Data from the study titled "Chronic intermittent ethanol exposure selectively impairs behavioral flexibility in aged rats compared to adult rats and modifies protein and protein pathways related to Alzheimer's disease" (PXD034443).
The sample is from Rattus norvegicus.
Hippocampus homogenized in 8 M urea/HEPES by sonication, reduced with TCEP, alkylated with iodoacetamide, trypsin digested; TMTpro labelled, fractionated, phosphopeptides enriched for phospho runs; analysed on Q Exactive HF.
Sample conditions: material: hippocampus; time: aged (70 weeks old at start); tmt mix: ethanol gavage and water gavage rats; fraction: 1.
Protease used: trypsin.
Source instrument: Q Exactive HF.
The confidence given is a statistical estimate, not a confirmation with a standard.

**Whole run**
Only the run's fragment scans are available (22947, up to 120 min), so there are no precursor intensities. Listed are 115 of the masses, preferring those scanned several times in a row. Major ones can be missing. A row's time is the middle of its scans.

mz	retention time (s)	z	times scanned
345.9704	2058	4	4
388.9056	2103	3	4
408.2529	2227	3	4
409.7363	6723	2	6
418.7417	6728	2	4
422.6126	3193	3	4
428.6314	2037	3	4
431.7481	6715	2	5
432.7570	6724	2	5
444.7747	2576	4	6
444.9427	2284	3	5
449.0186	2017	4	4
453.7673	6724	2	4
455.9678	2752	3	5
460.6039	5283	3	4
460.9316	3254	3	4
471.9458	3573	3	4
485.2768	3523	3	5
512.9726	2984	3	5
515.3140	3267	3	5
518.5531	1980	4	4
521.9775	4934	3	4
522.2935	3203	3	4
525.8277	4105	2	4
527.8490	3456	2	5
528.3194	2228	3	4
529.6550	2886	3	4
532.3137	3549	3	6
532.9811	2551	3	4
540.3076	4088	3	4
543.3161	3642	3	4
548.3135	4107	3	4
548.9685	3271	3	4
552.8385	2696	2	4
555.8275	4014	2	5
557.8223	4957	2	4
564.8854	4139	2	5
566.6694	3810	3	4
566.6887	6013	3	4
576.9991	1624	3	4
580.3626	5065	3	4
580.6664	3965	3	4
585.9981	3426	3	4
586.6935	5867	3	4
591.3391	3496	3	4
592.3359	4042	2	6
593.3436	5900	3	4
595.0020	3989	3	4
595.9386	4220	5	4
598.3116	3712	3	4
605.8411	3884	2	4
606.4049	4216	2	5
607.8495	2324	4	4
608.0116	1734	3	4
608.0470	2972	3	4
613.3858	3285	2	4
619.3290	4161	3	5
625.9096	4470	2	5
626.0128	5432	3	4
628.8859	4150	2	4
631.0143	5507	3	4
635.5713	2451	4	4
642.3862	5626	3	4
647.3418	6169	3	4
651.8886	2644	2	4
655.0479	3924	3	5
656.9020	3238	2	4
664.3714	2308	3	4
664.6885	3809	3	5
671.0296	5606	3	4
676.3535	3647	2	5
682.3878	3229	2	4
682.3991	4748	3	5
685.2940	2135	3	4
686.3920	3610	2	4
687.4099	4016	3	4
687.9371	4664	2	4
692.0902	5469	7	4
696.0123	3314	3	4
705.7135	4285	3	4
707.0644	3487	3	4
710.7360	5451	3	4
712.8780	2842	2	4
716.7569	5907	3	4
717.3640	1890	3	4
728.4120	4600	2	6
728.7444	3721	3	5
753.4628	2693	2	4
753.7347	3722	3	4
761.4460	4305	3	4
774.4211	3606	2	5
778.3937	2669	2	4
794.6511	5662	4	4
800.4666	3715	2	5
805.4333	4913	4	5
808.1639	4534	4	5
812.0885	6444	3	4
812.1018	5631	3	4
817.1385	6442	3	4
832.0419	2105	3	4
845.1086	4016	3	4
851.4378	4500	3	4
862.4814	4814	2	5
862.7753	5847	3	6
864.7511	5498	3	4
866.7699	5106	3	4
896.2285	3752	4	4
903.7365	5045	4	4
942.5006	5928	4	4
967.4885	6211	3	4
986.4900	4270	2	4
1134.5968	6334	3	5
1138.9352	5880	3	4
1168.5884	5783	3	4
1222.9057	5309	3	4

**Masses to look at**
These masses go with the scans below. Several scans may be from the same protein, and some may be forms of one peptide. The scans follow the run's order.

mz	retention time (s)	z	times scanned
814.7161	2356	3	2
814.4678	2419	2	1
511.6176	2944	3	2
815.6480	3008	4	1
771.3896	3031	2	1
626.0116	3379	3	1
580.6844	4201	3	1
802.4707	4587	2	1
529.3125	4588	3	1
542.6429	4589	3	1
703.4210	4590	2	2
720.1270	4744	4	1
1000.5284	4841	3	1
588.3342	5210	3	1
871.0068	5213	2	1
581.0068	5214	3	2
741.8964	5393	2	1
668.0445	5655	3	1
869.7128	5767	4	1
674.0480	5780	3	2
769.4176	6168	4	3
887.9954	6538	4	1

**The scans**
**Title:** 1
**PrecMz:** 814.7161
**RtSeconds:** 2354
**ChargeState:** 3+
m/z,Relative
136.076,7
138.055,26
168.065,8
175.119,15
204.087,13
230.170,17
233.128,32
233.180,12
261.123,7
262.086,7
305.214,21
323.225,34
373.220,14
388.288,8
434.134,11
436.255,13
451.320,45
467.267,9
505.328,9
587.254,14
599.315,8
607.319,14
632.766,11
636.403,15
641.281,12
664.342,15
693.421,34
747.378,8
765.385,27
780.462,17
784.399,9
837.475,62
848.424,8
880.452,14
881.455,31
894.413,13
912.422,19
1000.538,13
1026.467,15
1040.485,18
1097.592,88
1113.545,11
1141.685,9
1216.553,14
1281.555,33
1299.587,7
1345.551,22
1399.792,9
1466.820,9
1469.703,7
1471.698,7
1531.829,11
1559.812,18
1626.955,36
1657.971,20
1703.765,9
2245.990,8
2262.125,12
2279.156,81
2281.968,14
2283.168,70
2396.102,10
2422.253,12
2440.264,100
Peptide: [TMTpro]-MGGGGTM[Oxidation]NM[Oxidation]GDPYGSGGQK[TMTpro]
Match confidence: 99%
Source protein: Splicing factor proline and glutamine rich (Sfpq, A0ABZ3NND6)
Explained peaks: {"imm(Y)": 136.076, "intact tag": 305.214, "NM[Oxidation]GD internal": 434.134, "b1": 436.255, "y1": 451.320, "b4": 607.319, "y3": 636.403, "b5": 664.342, "y4": 693.421, "b6-H2O": 747.378, "b6": 765.385, "y6": 837.475, "b7-CH4SO": 848.424, "b7-H2O": 894.413, "b7": 912.422, "y7": 1000.538, "b8": 1026.467, "y8": 1097.592, "b11-CH4SO": 1281.555, "b11": 1345.551}
Likely also present: [TMTpro]-K[TMTpro]FQEQEC[Carbamidomethyl]PPSPEPTR/3 at m/z 813.43, with y1 175.119, y3 373.220, y5 599.315, y8 880.452, y9 1040.485, b4 1141.685

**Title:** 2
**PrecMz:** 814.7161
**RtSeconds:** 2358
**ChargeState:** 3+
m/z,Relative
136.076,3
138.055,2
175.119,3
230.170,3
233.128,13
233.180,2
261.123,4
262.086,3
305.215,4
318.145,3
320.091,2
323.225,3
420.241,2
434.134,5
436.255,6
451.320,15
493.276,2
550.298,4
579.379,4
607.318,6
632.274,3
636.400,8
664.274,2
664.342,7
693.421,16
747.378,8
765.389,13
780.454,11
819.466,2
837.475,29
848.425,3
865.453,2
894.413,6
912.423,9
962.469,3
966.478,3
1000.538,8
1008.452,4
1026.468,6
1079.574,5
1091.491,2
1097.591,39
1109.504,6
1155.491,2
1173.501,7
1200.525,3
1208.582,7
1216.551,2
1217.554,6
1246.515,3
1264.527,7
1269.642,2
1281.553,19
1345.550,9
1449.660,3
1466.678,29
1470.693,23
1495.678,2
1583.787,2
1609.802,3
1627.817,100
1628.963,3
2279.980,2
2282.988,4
The same precursor as scan 1 and at about the same time. Recurring here: scan 1's b8, b11, y1, y3, y4, y6, y7 and y8.
Peptide: [TMTpro]-MGGGGTM[Oxidation]NM[Oxidation]GDPYGSGGQK[TMTpro]
Match confidence: 99%
Source protein: Splicing factor proline and glutamine rich (Sfpq, A0ABZ3NND6)
Explained peaks: {"imm(Y)": 136.076, "PY-CO internal": 233.128, "PY internal": 261.123, "M[Oxidation]N internal": 262.086, "intact tag": 305.215, "PYG internal": 318.145, "M[Oxidation]GD internal": 320.091, "NM[Oxidation]GD internal": 434.134, "b1": 436.255, "y1": 451.320, "b2": 493.276, "b3": 550.298, "y2": 579.379, "b4": 607.318, "y3": 636.400, "b5": 664.342, "y4": 693.421, "b6-H2O": 747.378, "b6": 765.389, "y5": 780.454, "y6-H2O": 819.466, "y6": 837.475, "b7-CH4SO": 848.425, "b7-H2O": 894.413, "b7": 912.423, "b8-CH4SO": 962.469, "y7": 1000.538, "b8-H2O": 1008.452, "b8": 1026.468, "y8-H2O": 1079.574, "y8": 1097.591, "b9-CH4SO": 1109.504, "b9-H2O": 1155.491, "b9": 1173.501, "y10": 1269.642, "b11-CH4SO": 1281.553, "b11": 1345.550}

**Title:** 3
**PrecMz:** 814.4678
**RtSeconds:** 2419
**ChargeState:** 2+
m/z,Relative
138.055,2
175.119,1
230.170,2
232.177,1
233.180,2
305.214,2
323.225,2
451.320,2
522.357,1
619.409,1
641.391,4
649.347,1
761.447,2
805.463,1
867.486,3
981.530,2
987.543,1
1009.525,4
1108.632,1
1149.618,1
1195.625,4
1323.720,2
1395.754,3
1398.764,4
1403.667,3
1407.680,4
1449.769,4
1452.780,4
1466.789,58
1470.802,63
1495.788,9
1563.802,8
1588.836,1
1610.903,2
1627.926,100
Peptide: [TMTpro]-SQLQPEPAK[TMTpro] with a sodium ion in place of a proton (+21.982 Da); the site is not settled
Match confidence: 40%
Source protein: ERC protein 2 (Erc2, Q8K3M6), if the peptide is right
Explained peaks: {"intact tag": 305.214, "y1": 451.320, "y2": 522.357, "y3": 619.409, "b4": 761.447, "p-H2O++": 805.463, "y5": 867.486, "a6": 981.530, "b6": 1009.525, "y7": 1108.632, "p": 1627.926}

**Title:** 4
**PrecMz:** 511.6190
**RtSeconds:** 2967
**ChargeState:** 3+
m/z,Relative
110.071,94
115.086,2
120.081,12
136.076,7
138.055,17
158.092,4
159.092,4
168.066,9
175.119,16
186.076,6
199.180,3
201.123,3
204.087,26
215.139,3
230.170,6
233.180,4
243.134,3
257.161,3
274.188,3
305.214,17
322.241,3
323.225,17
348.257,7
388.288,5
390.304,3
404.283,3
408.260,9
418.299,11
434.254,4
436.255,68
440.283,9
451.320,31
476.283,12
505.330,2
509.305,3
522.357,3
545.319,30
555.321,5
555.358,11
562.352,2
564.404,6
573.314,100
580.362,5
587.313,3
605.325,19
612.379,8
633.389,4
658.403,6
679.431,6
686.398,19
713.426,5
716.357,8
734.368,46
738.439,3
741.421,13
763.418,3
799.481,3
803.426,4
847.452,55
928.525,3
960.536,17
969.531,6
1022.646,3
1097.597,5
Peptide: [TMTpro]-MHLLEETTVR
Match confidence: 99%
Source protein: Tenascin XB (Tnxb, A0A8I6AJ44)
Explained peaks: {"imm(H)": 110.071, "y1-NH3": 158.092, "y1": 175.119, "TV internal": 201.123, "LE-CO internal": 215.139, "LE internal": 243.134, "y2-NH3": 257.161, "y2": 274.188, "intact tag": 305.214, "a1": 408.260, "b1": 436.255, "y4": 476.283, "a2": 545.319, "b2": 573.314, "y5-H2O": 587.313, "y5": 605.325, "a3": 658.403, "b3": 686.398, "y6-H2O": 716.357, "y6": 734.368, "b4": 799.481, "y7": 847.452, "b5": 928.525, "y8": 960.536, "y9": 1097.597}

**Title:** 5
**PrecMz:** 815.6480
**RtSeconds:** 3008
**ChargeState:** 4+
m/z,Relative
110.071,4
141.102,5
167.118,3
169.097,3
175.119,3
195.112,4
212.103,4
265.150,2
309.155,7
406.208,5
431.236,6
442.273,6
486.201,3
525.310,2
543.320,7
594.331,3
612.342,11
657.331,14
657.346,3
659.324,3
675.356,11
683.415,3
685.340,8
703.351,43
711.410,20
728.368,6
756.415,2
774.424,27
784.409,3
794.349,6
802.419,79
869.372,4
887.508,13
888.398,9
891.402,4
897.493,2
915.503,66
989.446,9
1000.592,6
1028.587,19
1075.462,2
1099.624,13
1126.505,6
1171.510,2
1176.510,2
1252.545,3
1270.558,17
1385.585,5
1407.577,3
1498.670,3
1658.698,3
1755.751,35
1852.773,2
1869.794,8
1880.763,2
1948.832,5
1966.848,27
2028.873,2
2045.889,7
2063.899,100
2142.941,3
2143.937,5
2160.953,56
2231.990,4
Peptide: [TMTpro]-HTC[Carbamidomethyl]VLIAPPPNPC[Carbamidomethyl]LDGSHTC[Carbamidomethyl]APEGQAR
Match confidence: 99%
Source protein: Nidogen-2 (Nid2, B5DFC9)
Explained peaks: {"imm(H)": 110.071, "AP-CO internal": 141.102, "PP-CO internal": 167.118, "AP internal": 169.097, "y1": 175.119, "PP internal": 195.112, "PN internal": 212.103, "PPN internal": 309.155, "PPPN internal": 406.208, "y4": 431.236, "b1": 442.273, "PC[Carbamidomethyl]LD internal": 486.201, "b2-H2O": 525.310, "b2": 543.320, "y6": 657.331, "a3": 675.356, "b3-H2O": 685.340, "b3": 703.351, "y7": 728.368, "a4": 774.424, "b4-H2O": 784.409, "b4": 802.419, "y16-H2O++": 869.372, "a5": 887.508, "y8": 888.398, "b5-H2O": 897.493, "b5": 915.503, "y9": 989.446, "a6": 1000.592, "b6": 1028.587, "b7": 1099.624, "y10": 1126.505, "y12-H2O": 1252.545, "y12": 1270.558, "y13": 1385.585, "y14": 1498.670, "y15": 1658.698, "y16": 1755.751, "y17-NH3": 1852.773, "y17": 1869.794, "y18-H2O": 1948.832, "y18": 1966.848, "y19-H2O": 2045.889, "y19": 2063.899, "y20-H2O": 2142.941, "y20-NH3": 2143.937, "y20": 2160.953, "y21": 2231.990}

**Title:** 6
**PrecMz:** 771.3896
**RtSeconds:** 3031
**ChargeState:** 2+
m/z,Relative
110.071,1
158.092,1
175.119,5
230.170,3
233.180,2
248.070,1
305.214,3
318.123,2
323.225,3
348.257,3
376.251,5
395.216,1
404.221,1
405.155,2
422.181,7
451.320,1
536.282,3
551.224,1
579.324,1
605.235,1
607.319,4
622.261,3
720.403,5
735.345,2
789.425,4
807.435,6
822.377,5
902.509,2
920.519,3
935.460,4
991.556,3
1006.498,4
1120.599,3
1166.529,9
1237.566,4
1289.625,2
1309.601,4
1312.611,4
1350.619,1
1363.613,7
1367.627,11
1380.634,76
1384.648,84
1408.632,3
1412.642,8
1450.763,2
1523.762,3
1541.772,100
Peptide: [TMTpro]-AC[Carbamidomethyl]ALSIAESC[Carbamidomethyl]R
Match confidence: 99%
Source protein: Succinate dehydrogenase [ubiquinone] flavoprotein subunit, mitochondrial (Sdha, Q920L2)
Explained peaks: {"y1-NH3": 158.092, "y1": 175.119, "intact tag": 305.214, "y2-NH3": 318.123, "a1": 348.257, "b1": 376.251, "y3-NH3": 405.155, "y3": 422.181, "b2": 536.282, "y4": 551.224, "a3": 579.324, "y5-NH3": 605.235, "b3": 607.319, "y5": 622.261, "b4": 720.403, "y6": 735.345, "b5-H2O": 789.425, "b5": 807.435, "y7": 822.377, "b6-H2O": 902.509, "b6": 920.519, "y8": 935.460, "b7": 991.556, "y9": 1006.498, "b8": 1120.599, "y10": 1166.529, "p": 1541.772}

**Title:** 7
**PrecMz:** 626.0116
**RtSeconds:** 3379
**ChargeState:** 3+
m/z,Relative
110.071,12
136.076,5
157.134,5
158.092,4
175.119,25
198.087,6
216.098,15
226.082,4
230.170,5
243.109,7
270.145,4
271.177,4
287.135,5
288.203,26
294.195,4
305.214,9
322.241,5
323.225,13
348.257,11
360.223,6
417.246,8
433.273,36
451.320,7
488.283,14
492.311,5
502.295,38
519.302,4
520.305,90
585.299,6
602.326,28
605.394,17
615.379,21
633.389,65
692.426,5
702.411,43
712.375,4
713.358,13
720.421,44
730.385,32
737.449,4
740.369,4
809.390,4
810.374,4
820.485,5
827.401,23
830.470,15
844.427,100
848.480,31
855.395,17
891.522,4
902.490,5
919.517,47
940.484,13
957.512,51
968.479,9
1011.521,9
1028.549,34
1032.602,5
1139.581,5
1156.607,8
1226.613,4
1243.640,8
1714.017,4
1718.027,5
Peptide: [TMTpro]-QSLSQALNQNAELR
Match confidence: 99%
Source protein: Oxysterol-binding protein (Osbpl6, A6HMH4)
Explained peaks: {"y1-NH3": 158.092, "y1": 175.119, "SQ-H2O internal": 198.087, "SQ internal": 216.098, "NQ internal": 243.109, "y2-NH3": 271.177, "SQA internal": 287.135, "y2": 288.203, "intact tag": 305.214, "y3": 417.246, "b1": 433.273, "y4": 488.283, "a2": 492.311, "b2-H2O": 502.295, "b2": 520.305, "y5-NH3": 585.299, "y5": 602.326, "a3": 605.394, "b3-H2O": 615.379, "b3": 633.389, "a4": 692.426, "b4-H2O": 702.411, "y6-H2O": 712.375, "y6-NH3": 713.358, "b4": 720.421, "y6": 730.385, "a5": 820.485, "y7-NH3": 827.401, "b5-H2O": 830.470, "y7": 844.427, "b5": 848.480, "a6": 891.522, "b6-NH3": 902.490, "b6": 919.517, "y8-NH3": 940.484, "y8": 957.512, "y9-NH3": 1011.521, "y9": 1028.549, "b7": 1032.602, "y10-NH3": 1139.581, "y10": 1156.607, "y11-NH3": 1226.613, "y11": 1243.640}

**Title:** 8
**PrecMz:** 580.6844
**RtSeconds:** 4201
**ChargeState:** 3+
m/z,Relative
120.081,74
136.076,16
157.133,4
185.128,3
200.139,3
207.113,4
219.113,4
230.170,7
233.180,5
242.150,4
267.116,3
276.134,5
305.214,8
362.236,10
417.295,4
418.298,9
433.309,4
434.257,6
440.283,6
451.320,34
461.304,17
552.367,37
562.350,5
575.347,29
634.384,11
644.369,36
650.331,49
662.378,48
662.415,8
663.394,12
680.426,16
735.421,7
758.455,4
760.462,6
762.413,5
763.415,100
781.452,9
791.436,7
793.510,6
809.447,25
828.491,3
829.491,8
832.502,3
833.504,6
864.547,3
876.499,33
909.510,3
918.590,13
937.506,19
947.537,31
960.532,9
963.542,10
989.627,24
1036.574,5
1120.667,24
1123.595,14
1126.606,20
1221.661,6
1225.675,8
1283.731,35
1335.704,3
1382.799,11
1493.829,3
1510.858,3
Peptide: [TMTpro]-ESELLALQTK[TMTpro]
Match confidence: 95%
Close rivals: [TMTpro]-DTELLALQTK[TMTpro] [5%]
Source protein: ERC protein 2 (Erc2, Q8K3M6)
Explained peaks for the leading candidate: {"intact tag": 305.214, "y1-H2O": 433.309, "b1": 434.257, "y1": 451.320, "y2": 552.367, "b3": 650.331, "y3-H2O": 662.415, "y3-NH3": 663.394, "y3": 680.426, "a4": 735.421, "b4": 763.415, "y4": 793.510, "y5": 864.547, "b5": 876.499, "b6": 947.537}

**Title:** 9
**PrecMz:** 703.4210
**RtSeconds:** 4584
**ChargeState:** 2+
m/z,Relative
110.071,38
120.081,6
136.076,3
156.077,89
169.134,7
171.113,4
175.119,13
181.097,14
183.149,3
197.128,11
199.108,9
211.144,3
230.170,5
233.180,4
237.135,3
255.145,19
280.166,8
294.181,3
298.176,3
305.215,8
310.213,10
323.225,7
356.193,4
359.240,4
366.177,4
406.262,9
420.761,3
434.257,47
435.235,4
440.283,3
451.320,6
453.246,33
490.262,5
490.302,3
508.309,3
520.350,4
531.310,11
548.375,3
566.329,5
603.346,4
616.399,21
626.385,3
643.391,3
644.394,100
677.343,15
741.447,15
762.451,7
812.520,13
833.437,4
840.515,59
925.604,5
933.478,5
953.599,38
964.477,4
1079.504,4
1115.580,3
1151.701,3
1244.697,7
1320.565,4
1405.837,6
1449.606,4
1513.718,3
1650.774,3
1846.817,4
Peptide: [TMTpro]-EPIPVLPTVH
Match confidence: 99%
Source protein: Succinate dehydrogenase [ubiquinone] flavoprotein subunit, mitochondrial (Sdha, Q920L2)
Explained peaks: {"imm(H)": 110.071, "y1": 156.077, "PV-CO internal": 169.134, "PT-CO internal": 171.113, "PT-H2O internal": 181.097, "PI-CO internal": 183.149, "PV internal": 197.128, "PT internal": 199.108, "PI internal": 211.144, "y2-H2O": 237.135, "y2": 255.145, "PTV-H2O internal": 280.166, "PTV internal": 298.176, "intact tag": 305.215, "IPV internal": 310.213, "y3": 356.193, "a1": 406.262, "b1": 434.257, "y4-H2O": 435.235, "y4": 453.246, "PIPVL internal": 520.350, "b2": 531.310, "y5": 566.329, "a3": 616.399, "b3-H2O": 626.385, "b3": 644.394, "b4": 741.447, "y7": 762.451, "a5": 812.520, "b5": 840.515, "a6": 925.604, "b6": 953.599, "b8": 1151.701, "p": 1405.837}

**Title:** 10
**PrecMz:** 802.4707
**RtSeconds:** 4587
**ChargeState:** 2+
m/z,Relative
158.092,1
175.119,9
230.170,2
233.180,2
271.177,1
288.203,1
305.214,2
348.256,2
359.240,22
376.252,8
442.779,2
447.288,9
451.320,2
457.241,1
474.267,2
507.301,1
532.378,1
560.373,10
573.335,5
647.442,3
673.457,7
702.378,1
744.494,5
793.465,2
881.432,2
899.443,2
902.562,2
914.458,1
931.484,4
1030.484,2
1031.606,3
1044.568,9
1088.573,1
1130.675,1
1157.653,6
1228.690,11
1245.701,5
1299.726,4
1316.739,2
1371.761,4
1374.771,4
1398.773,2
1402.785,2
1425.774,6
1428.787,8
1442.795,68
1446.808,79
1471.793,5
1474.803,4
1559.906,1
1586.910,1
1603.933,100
Peptide: [TMTpro]-AAILQTEVDALR
Match confidence: 99%
Source protein: ERC protein 2 (Erc2, Q8K3M6) (or a close relative)
Explained peaks: {"y1-NH3": 158.092, "y1": 175.119, "y2-NH3": 271.177, "y2": 288.203, "intact tag": 305.214, "a1": 348.256, "y3": 359.240, "b1": 376.252, "b2": 447.288, "y4-NH3": 457.241, "y4": 474.267, "a3": 532.378, "b3": 560.373, "y5": 573.335, "b4": 673.457, "y6": 702.378, "p-H2O++": 793.465, "b6": 902.562, "y8-NH3": 914.458, "y8": 931.484, "b7": 1031.606, "y9": 1044.568, "b8": 1130.675, "y10": 1157.653, "y11": 1228.690, "b9": 1245.701, "b10": 1316.739, "p": 1603.933}

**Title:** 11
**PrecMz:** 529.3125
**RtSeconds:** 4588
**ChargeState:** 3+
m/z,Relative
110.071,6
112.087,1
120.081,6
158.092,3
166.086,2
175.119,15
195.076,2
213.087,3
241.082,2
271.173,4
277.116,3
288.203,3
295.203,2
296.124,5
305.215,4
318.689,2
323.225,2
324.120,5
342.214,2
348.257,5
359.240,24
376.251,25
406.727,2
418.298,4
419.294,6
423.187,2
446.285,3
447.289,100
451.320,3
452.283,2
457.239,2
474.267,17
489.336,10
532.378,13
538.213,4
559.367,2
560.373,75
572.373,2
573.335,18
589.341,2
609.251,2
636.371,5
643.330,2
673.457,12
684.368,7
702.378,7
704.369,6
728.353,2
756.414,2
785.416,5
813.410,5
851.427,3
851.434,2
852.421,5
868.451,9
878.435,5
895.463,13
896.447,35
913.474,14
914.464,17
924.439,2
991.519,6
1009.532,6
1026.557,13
Compared with scan 10, the neutral mass is about 18.01 Da lighter. Shared peaks include scan 10's b3, b4, y1, y2, y3, y4, y5 and y6. Shifted by that mass: that scan's y8 to 913.474, y9 to 1026.557.
Peptide: [TMTpro]-AAILQT[Dehydrated]EVDALR
Match confidence: 85%
Source protein: ERC protein 2 (Erc2, Q8K3M6) (or a close relative)
Explained peaks: {"imm(R-NH3)": 112.087, "y1-NH3": 158.092, "y1": 175.119, "T[Dehydrated]E-H2O internal": 195.076, "T[Dehydrated]E internal": 213.087, "y2-NH3": 271.173, "y2": 288.203, "intact tag": 305.215, "y3-NH3": 342.214, "a1": 348.257, "y3": 359.240, "b1": 376.251, "a2": 419.294, "b2": 447.289, "y8++": 457.239, "y4": 474.267, "a3": 532.378, "b3": 560.373, "y5": 573.335, "b4": 673.457, "y6-H2O": 684.368, "y6": 702.378, "y7": 785.416, "y8-H2O": 895.463, "y8-NH3": 896.447, "y8": 913.474, "y9-NH3": 1009.532, "y9": 1026.557}

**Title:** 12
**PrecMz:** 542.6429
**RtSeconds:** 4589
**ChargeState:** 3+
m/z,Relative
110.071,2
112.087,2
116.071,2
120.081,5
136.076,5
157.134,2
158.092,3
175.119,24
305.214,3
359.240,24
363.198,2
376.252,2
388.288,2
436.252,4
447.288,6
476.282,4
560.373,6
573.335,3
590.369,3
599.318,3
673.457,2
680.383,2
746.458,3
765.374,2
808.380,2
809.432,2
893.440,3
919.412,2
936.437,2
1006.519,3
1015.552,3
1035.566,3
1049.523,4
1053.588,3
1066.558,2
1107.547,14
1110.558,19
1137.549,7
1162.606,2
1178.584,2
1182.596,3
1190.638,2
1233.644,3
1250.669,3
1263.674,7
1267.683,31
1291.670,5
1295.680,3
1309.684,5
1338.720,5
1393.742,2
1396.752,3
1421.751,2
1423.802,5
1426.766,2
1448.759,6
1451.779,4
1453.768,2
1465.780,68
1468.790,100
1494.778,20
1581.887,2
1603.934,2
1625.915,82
Against scan 10, this peptide measures about 21.98 Da heavier. Shared peaks include that scan's b1, b2, b3, b4, y1, y3 and y5. Shifted by that mass: that scan's b7 to 1053.588, b9 to 1267.683, b10 to 1338.720, y9 to 1066.558, y11 to 1250.669.
Peptide: [TMTpro]-AAILQTEVDALR with a sodium ion in place of a proton (+21.982 Da) (unlocalised)
Match confidence: 90%
Source protein: ERC protein 2 (Erc2, Q8K3M6) (or a close relative)
Explained peaks: {"imm(R-NH3)": 112.087, "y1-NH3": 158.092, "y1": 175.119, "intact tag": 305.214, "y3": 359.240, "b1": 376.252, "b2": 447.288, "b3": 560.373, "y5": 573.335, "b4": 673.457, "y7-NH3": 808.380, "y8-NH3": 936.437, "y9-NH3": 1049.523, "b7": 1053.588, "y9": 1066.558, "y10-NH3": 1162.606, "y11-NH3": 1233.644, "y11": 1250.669, "b9": 1267.683, "b10": 1338.720, "p": 1625.915}

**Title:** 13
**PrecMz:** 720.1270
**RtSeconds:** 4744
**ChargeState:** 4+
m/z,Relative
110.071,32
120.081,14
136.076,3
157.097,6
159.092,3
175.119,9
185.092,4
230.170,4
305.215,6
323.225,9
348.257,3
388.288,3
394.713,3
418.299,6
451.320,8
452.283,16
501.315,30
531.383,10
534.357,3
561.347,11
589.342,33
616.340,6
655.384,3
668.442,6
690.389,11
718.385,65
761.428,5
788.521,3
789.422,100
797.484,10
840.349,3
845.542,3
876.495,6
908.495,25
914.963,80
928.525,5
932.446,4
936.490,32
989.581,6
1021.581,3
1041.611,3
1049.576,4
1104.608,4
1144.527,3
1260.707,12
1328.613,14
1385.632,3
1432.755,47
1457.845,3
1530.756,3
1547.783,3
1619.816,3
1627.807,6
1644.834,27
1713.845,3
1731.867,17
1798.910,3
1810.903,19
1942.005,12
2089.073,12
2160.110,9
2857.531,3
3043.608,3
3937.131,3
Peptide: [TMTpro]-FHEAFIPSPDGDRDIFIDGVVAR
Match confidence: 99%
Source protein: DIS3-like exonuclease 2 (Dis3l2, A0A0G2K6W6)
Explained peaks: {"imm(H)": 110.071, "imm(F)": 120.081, "GV internal": 157.097, "y1": 175.119, "PS internal": 185.092, "intact tag": 305.215, "b1": 452.283, "y5": 501.315, "a2": 561.347, "b2": 589.342, "y6": 616.340, "a3": 690.389, "b3": 718.385, "a4": 761.428, "b4": 789.422, "y8": 876.495, "a5": 908.495, "y17++": 914.963, "b5": 936.490, "y9": 989.581, "a6": 1021.581, "b6": 1049.576, "y10": 1104.608, "y11": 1260.707, "y13": 1432.755, "y14-NH3": 1530.756, "y14": 1547.783, "y15-NH3": 1627.807, "y15": 1644.834, "y16-H2O": 1713.845, "y16": 1731.867, "y17-H2O": 1810.903, "y18": 1942.005, "y19": 2089.073, "y20": 2160.110}

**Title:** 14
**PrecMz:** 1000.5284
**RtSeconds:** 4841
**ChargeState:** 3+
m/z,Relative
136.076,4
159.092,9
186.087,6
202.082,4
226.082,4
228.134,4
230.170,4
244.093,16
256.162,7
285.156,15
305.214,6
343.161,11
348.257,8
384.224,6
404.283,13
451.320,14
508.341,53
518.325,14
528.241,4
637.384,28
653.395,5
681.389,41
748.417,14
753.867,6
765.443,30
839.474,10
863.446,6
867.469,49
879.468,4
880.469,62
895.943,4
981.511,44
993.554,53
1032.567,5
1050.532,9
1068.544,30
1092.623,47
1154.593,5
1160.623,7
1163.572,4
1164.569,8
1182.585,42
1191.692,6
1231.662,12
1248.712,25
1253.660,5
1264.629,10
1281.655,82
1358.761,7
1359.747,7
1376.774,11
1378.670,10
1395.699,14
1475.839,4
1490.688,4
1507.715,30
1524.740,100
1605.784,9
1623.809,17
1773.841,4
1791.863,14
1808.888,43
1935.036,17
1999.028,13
Peptide: [TMTpro]-VNYWNSNVNEVQGVVIDQEGK[TMTpro]
Match confidence: 99%
Source protein: Oxysterol-binding protein (Osbpl6, A6HMH4)
Explained peaks: {"imm(Y)": 136.076, "imm(W)": 159.092, "QG internal": 186.087, "NS internal": 202.082, "NE-H2O internal": 226.082, "VQ internal": 228.134, "NE internal": 244.093, "VQG internal": 285.156, "intact tag": 305.214, "VNE internal": 343.161, "VQGV internal": 384.224, "b1": 404.283, "y1": 451.320, "y2": 508.341, "b2": 518.325, "y3": 637.384, "a3": 653.395, "b3": 681.389, "y4-NH3": 748.417, "y4": 765.443, "a4": 839.474, "y5-NH3": 863.446, "b4": 867.469, "y5": 880.469, "b5": 981.511, "y6": 993.554, "b6-H2O": 1050.532, "b6": 1068.544, "y7": 1092.623, "a7": 1154.593, "b7-H2O": 1164.569, "b7": 1182.585, "y8": 1191.692, "y9": 1248.712, "a8": 1253.660, "b8-NH3": 1264.629, "b8": 1281.655, "y10-H2O": 1358.761, "y10-NH3": 1359.747, "y10": 1376.774, "b9-NH3": 1378.670, "b9": 1395.699, "y11": 1475.839, "b10-NH3": 1507.715, "b10": 1524.740, "b11": 1623.809, "b13-NH3": 1791.863, "b13": 1808.888}

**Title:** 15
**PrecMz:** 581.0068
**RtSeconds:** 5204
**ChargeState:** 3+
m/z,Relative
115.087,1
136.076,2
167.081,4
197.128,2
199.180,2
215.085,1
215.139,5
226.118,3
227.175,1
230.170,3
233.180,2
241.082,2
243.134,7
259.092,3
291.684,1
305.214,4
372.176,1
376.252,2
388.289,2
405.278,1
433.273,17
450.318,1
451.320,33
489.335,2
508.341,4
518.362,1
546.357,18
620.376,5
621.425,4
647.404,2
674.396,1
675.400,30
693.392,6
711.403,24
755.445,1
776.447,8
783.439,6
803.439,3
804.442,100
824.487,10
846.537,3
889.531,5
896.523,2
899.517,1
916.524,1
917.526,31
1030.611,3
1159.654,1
Peptide: [TMTpro]-QLEEILEMK[TMTpro]
Match confidence: 99%
Source protein: ERC protein 2 (Erc2, Q8K3M6)
Explained peaks: {"IL-CO internal": 199.180, "LE-CO internal": 215.139, "IL internal": 227.175, "EE-H2O internal": 241.082, "LE internal": 243.134, "EE internal": 259.092, "y2++": 291.684, "intact tag": 305.214, "LEE internal": 372.176, "a1": 405.278, "b1": 433.273, "y1": 451.320, "a2": 518.362, "b2": 546.357, "a3": 647.404, "b3": 675.400, "y3-H2O": 693.392, "y3": 711.403, "a4": 776.447, "b4": 804.442, "y4": 824.487, "a5": 889.531, "b5-H2O": 899.517, "b5": 917.526, "b6": 1030.611, "b7": 1159.654}

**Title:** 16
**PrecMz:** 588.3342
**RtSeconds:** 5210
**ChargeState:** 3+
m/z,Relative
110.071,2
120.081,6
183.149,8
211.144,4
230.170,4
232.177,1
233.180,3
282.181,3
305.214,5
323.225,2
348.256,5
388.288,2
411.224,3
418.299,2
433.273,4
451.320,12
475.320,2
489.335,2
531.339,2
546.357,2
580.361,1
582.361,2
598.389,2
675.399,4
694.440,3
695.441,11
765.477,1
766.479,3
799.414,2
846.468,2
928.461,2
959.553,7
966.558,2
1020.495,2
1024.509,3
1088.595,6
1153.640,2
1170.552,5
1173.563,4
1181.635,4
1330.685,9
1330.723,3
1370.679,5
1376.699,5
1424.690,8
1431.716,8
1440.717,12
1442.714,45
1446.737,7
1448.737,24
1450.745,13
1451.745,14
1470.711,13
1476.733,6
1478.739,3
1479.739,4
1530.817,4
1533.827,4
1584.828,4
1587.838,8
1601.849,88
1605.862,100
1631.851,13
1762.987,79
Peptide: not identified

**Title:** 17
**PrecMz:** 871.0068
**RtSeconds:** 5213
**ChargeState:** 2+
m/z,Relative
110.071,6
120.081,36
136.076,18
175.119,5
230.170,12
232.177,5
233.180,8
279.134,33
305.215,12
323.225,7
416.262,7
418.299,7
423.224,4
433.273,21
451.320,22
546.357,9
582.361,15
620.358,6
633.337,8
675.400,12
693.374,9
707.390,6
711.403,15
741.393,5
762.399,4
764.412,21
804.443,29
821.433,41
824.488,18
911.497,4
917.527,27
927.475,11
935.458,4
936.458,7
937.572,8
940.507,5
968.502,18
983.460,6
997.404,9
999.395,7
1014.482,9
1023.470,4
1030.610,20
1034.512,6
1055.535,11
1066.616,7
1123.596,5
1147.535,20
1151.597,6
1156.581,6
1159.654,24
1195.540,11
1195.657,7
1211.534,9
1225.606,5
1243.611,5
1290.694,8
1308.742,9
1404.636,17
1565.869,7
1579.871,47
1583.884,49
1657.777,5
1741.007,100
The same neutral mass as scan 15, at another charge and at about the same time. Recurring here: that scan's b3, b4, b5, b6, b7, y1, y3 and y4.
Peptide: [TMTpro]-QLEEILEMK[TMTpro]
Match confidence: 99%
Source protein: ERC protein 2 (Erc2, Q8K3M6)
Explained peaks: {"intact tag": 305.215, "b1": 433.273, "y1": 451.320, "b2": 546.357, "y2": 582.361, "b3": 675.400, "y3": 711.403, "b4": 804.443, "y4": 824.488, "b5": 917.527, "y5": 937.572, "b6": 1030.610, "y6": 1066.616, "b7": 1159.654, "y7": 1195.657, "b8": 1290.694, "y8": 1308.742, "p": 1741.007}

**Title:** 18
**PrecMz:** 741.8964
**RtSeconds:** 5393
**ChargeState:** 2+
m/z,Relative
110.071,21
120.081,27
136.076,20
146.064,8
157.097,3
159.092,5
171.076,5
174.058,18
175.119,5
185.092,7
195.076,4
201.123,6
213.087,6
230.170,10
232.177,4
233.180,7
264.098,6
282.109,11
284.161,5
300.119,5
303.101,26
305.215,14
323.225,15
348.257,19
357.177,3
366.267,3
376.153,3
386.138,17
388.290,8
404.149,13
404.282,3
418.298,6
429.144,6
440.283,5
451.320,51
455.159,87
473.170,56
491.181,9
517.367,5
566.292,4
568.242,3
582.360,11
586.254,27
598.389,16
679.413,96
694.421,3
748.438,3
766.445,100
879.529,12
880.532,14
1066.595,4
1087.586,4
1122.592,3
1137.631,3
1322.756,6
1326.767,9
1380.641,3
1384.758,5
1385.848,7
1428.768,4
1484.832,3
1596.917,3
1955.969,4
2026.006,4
Peptide: [Acetyl]-METSLISPMK[TMTpro]
Match confidence: 99%
Source protein: FK506-binding protein-like (Fkbpl, Q6MG81)
Explained peaks: {"a1": 146.064, "SP-CO internal": 157.097, "b1": 174.058, "SP internal": 185.092, "SL internal": 201.123, "b2": 303.101, "intact tag": 305.215, "a3": 376.153, "b3-H2O": 386.138, "b3": 404.149, "y1": 451.320, "b4-H2O": 473.170, "b4": 491.181, "y2": 582.360, "b5-H2O": 586.254, "y3": 679.413, "y4-H2O": 748.438, "y4": 766.445, "y5": 879.529}

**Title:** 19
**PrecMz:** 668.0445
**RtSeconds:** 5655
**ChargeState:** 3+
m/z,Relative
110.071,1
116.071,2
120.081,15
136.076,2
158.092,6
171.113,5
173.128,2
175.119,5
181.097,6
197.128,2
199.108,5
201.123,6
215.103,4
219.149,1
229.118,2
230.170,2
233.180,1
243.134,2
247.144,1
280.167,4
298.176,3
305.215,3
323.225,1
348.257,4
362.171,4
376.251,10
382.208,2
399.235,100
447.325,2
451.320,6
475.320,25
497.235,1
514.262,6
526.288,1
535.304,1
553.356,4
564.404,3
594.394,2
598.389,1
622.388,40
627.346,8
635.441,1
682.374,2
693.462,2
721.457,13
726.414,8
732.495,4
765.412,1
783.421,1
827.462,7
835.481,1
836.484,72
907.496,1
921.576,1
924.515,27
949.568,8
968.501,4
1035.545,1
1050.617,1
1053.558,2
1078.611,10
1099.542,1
Peptide: [TMTpro]-AVFVDLEPTVIDE[Dehydrated]IR
Match confidence: 85%
Source protein: Tubulin alpha-4A chain (Tuba4a, Q5XIF6)
Explained peaks: {"imm(F)": 120.081, "y1-NH3": 158.092, "PT-CO internal": 171.113, "TV-CO internal": 173.128, "y1": 175.119, "PT-H2O internal": 181.097, "PT internal": 199.108, "TV internal": 201.123, "VD internal": 215.103, "VF-CO internal": 219.149, "DL internal": 229.118, "LE internal": 243.134, "VF internal": 247.144, "PTV-H2O internal": 280.167, "PTV internal": 298.176, "intact tag": 305.215, "a1": 348.257, "FVD internal": 362.171, "b1": 376.251, "y3-NH3": 382.208, "y3": 399.235, "a2": 447.325, "b2": 475.320, "y4-NH3": 497.235, "y4": 514.262, "PTVID internal": 526.288, "a3": 594.394, "b3": 622.388, "y5": 627.346, "a4": 693.462, "b4": 721.457, "y6": 726.414, "y7": 827.462, "b5": 836.484, "y8-NH3": 907.496, "a6": 921.576, "y8": 924.515, "b6": 949.568, "y9-H2O": 1035.545, "a7": 1050.617, "y9": 1053.558, "b7": 1078.611}

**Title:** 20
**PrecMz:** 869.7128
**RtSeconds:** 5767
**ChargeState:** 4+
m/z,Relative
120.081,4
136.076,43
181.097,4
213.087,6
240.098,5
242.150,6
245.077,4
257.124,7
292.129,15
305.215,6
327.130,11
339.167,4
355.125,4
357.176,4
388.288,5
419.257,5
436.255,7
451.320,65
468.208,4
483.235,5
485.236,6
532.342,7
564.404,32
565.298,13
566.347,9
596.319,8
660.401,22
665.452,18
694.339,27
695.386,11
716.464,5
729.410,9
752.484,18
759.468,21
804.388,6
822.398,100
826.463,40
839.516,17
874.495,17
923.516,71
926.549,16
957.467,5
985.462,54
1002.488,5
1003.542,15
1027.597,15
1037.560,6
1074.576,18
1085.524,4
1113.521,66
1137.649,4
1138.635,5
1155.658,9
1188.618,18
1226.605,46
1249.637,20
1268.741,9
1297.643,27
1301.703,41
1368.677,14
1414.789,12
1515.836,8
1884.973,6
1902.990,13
Peptide: [TMTpro]-MEEQYQIAAQQDLQQVLQTSSSTLK[TMTpro]
Match confidence: 99%
Source protein: Glypican 5 (Gpc5, A0ABK0LRH5)
Explained peaks: {"imm(Y)": 136.076, "QI internal": 242.150, "QQ internal": 257.124, "QY internal": 292.129, "intact tag": 305.215, "QDL internal": 357.176, "b1": 436.255, "y1": 451.320, "QQDL internal": 485.236, "y2": 564.404, "b2": 565.298, "y3": 665.452, "b3": 694.339, "y4": 752.484, "b4-H2O": 804.388, "b4": 822.398, "y5": 839.516, "y6": 926.549, "a5": 957.467, "b5": 985.462, "y7": 1027.597, "a6": 1085.524, "b6": 1113.521, "y8-H2O": 1137.649, "y8-NH3": 1138.635, "y8": 1155.658, "b7": 1226.605, "y9": 1268.741, "b8": 1297.643, "b9": 1368.677}

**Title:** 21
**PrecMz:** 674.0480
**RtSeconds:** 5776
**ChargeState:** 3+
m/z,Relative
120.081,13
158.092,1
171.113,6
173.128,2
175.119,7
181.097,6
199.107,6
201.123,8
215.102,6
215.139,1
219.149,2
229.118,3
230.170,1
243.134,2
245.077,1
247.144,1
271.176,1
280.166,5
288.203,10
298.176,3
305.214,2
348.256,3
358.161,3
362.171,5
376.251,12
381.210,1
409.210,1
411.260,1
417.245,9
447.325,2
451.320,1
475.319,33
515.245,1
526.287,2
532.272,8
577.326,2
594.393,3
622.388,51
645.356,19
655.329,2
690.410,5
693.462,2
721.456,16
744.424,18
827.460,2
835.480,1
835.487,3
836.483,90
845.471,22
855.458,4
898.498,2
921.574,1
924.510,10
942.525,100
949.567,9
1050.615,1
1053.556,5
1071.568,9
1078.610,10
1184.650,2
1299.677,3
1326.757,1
Against scan 19, this peptide measures about 18.01 Da heavier. The peaks in common include scan 19's b1, b2, b3, b4, b5, b6, b7 and y1. Shifted by that mass: scan 19's y3 to 417.245, y4 to 532.272, y5 to 645.356, y6 to 744.424, y7 to 845.471.
Peptide: [TMTpro]-AVFVDLEPTVIDEIR
Match confidence: 99%
Source protein: Tubulin alpha-4A chain (Tuba4a, Q5XIF6)
Explained peaks: {"imm(F)": 120.081, "y1-NH3": 158.092, "PT-CO internal": 171.113, "TV-CO internal": 173.128, "y1": 175.119, "PT-H2O internal": 181.097, "PT internal": 199.107, "TV internal": 201.123, "VD internal": 215.102, "LE-CO internal": 215.139, "VF-CO internal": 219.149, "DL internal": 229.118, "LE internal": 243.134, "DE internal": 245.077, "VF internal": 247.144, "y2-NH3": 271.176, "PTV-H2O internal": 280.166, "y2": 288.203, "PTV internal": 298.176, "intact tag": 305.214, "a1": 348.256, "DLE internal": 358.161, "FVD internal": 362.171, "b1": 376.251, "PTVI internal": 411.260, "y3": 417.245, "a2": 447.325, "b2": 475.319, "y4-NH3": 515.245, "PTVID internal": 526.287, "y4": 532.272, "a3": 594.393, "b3": 622.388, "y5": 645.356, "PTVIDE internal": 655.329, "a4": 693.462, "b4": 721.456, "y6": 744.424, "y7-H2O": 827.460, "b5": 836.483, "y7": 845.471, "a6": 921.574, "y8-H2O": 924.510, "y8": 942.525, "b6": 949.567, "a7": 1050.615, "y9-H2O": 1053.556, "y9": 1071.568, "b7": 1078.610, "y10": 1184.650, "y11": 1299.677}

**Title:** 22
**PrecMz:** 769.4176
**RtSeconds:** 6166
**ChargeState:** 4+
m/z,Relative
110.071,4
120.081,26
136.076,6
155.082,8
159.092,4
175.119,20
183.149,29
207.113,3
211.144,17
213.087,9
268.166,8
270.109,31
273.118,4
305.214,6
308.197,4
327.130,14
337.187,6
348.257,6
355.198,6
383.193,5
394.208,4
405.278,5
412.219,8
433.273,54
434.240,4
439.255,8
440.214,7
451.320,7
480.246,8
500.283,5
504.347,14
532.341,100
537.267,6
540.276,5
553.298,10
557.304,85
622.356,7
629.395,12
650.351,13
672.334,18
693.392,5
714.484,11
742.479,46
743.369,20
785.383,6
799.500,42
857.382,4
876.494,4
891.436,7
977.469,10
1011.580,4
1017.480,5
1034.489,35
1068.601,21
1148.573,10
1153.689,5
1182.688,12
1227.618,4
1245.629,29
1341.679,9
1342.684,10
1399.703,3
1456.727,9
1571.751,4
Peptide: [TMTpro]-QVPLGPDGLPLLDGGPPLGSFADGPLDR
Match confidence: 99%
Source protein: Splicing regulator ARVCF (Arvcf, B4F7F3)
Explained peaks: {"imm(F)": 120.081, "GP internal": 155.082, "y1": 175.119, "PL-CO internal": 183.149, "PL internal": 211.144, "PD internal": 213.087, "PLG internal": 268.166, "GPD internal": 270.109, "y2-NH3": 273.118, "intact tag": 305.214, "PPL internal": 308.197, "GPDG internal": 327.130, "PLGS internal": 355.198, "LGPD internal": 383.193, "a1": 405.278, "b1": 433.273, "PLLD internal": 439.255, "PLGPD internal": 480.246, "y4": 500.283, "a2": 504.347, "b2": 532.341, "PLGPDG internal": 537.267, "y5-NH3": 540.276, "PLLDGG internal": 553.298, "y5": 557.304, "b3": 629.395, "y6": 672.334, "a4": 714.484, "b4": 742.479, "y7": 743.369, "b5": 799.500, "y9": 977.469, "b7": 1011.580, "y10": 1034.489, "b8": 1068.601, "y13": 1341.679, "y13 isotope": 1342.684}

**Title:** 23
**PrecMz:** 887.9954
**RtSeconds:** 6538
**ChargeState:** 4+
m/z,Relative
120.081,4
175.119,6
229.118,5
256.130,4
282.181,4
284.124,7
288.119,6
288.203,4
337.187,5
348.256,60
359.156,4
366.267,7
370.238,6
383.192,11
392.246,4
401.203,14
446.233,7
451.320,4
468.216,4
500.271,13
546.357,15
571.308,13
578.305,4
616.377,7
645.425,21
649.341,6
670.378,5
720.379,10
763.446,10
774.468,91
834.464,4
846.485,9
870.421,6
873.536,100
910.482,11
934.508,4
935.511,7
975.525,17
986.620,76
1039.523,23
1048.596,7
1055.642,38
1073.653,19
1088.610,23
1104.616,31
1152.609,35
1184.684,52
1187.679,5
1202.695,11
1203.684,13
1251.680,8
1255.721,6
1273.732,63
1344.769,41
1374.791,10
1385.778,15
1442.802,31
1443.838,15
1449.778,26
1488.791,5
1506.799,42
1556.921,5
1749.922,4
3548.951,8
Peptide: [TMTpro]-AGIVEVLSEAAVIAATGSVGPTVLEM[Oxidation]FNTLLR
Match confidence: 99%
Source protein: EFR3 homolog B (Efr3b, A0A8I5ZM57)
Explained peaks: {"imm(F)": 120.081, "y1": 175.119, "VE internal": 229.118, "GPT internal": 256.130, "SEA internal": 288.119, "y2": 288.203, "a1": 348.256, "SEAA internal": 359.156, "LSEA internal": 401.203, "b3": 546.357, "y5": 616.377, "b4": 645.425, "y6": 763.446, "b5": 774.468, "y7-CH4SO": 846.485, "b6": 873.536, "y7": 910.482, "y8-CH4SO": 975.525, "b7": 986.620, "y8": 1039.523, "b8-H2O": 1055.642, "b8": 1073.653, "y9-CH4SO": 1088.610, "y9": 1152.609, "b9-H2O": 1184.684, "y10-CH4SO": 1187.679, "b9": 1202.695, "y10": 1251.680, "b10-H2O": 1255.721, "b10": 1273.732, "b11": 1344.769, "y12-CH4SO": 1385.778, "y13-CH4SO": 1442.802, "b12": 1443.838, "y12": 1449.778, "y13-H2O": 1488.791, "y13": 1506.799, "b13": 1556.921, "y16": 1749.922, "p": 3548.951}

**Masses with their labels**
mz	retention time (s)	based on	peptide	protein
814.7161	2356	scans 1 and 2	[TMTpro]-MGGGGTM[Oxidation]NM[Oxidation]GDPYGSGGQK[TMTpro]	Sfpq
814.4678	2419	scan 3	[TMTpro]-SQLQPEPAK[TMTpro] plus a sodium ion in place of a proton (+21.982 Da), site not determined (only a guess)	Erc2, if the peptide is right
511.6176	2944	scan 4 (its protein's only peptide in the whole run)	[TMTpro]-MHLLEETTVR	Tnxb (rests on one peptide)
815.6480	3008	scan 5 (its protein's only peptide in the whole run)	[TMTpro]-HTC[Carbamidomethyl]VLIAPPPNPC[Carbamidomethyl]LDGSHTC[Carbamidomethyl]APEGQAR	Nid2 (rests on one peptide)
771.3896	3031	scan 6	[TMTpro]-AC[Carbamidomethyl]ALSIAESC[Carbamidomethyl]R	Sdha
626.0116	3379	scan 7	[TMTpro]-QSLSQALNQNAELR	Osbpl6
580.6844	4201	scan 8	[TMTpro]-ESELLALQTK[TMTpro]	Erc2
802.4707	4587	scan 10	[TMTpro]-AAILQTEVDALR	Erc2 (or a close relative)
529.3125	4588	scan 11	[TMTpro]-AAILQT[Dehydrated]EVDALR	Erc2 (or a close relative)
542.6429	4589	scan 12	[TMTpro]-AAILQTEVDALR, carrying a sodium ion in place of a proton (+21.982 Da) at an undetermined site	Erc2 (or a close relative)
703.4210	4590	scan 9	[TMTpro]-EPIPVLPTVH	Sdha
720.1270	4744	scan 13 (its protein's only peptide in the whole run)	[TMTpro]-FHEAFIPSPDGDRDIFIDGVVAR	Dis3l2 (rests on one peptide)
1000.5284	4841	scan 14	[TMTpro]-VNYWNSNVNEVQGVVIDQEGK[TMTpro]	Osbpl6
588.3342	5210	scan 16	unknown	-
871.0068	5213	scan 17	[TMTpro]-QLEEILEMK[TMTpro]	Erc2
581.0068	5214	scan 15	[TMTpro]-QLEEILEMK[TMTpro]	Erc2
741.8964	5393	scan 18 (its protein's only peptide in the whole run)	[Acetyl]-METSLISPMK[TMTpro]	Fkbpl (rests on one peptide)
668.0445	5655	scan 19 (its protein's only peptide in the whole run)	[TMTpro]-AVFVDLEPTVIDE[Dehydrated]IR	Tuba4a (rests on one peptide)
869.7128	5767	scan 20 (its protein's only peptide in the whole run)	[TMTpro]-MEEQYQIAAQQDLQQVLQTSSSTLK[TMTpro]	Gpc5 (rests on one peptide)
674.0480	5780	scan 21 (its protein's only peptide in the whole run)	[TMTpro]-AVFVDLEPTVIDEIR	Tuba4a (rests on one peptide)
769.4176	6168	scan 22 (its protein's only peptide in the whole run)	[TMTpro]-QVPLGPDGLPLLDGGPPLGSFADGPLDR	Arvcf (rests on one peptide)
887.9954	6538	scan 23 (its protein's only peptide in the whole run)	[TMTpro]-AGIVEVLSEAAVIAATGSVGPTVLEM[Oxidation]FNTLLR	Efr3b (rests on one peptide)

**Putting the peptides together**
- Scans 6 and 9: 2 peptides of Succinate dehydrogenase [ubiquinone] flavoprotein subunit, mitochondrial (Sdha, Q920L2). These scans cover residues 390-399 and 458-468 of its 656 residues.
- Scans 7 and 14: 2 peptides of Oxysterol-binding protein (Osbpl6, A6HMH4). These scans cover residues 425-438 and 768-788 of its 984 residues.
- Scans 8, 10, 11, 12, 15 and 17: 3 peptides of ERC protein 2 (Erc2, Q8K3M6). These scans cover residues 447-456, 485-496 and 847-855 of its 957 residues. 1 of the peptides could also come from a close relative. Scan 3 may belong here too.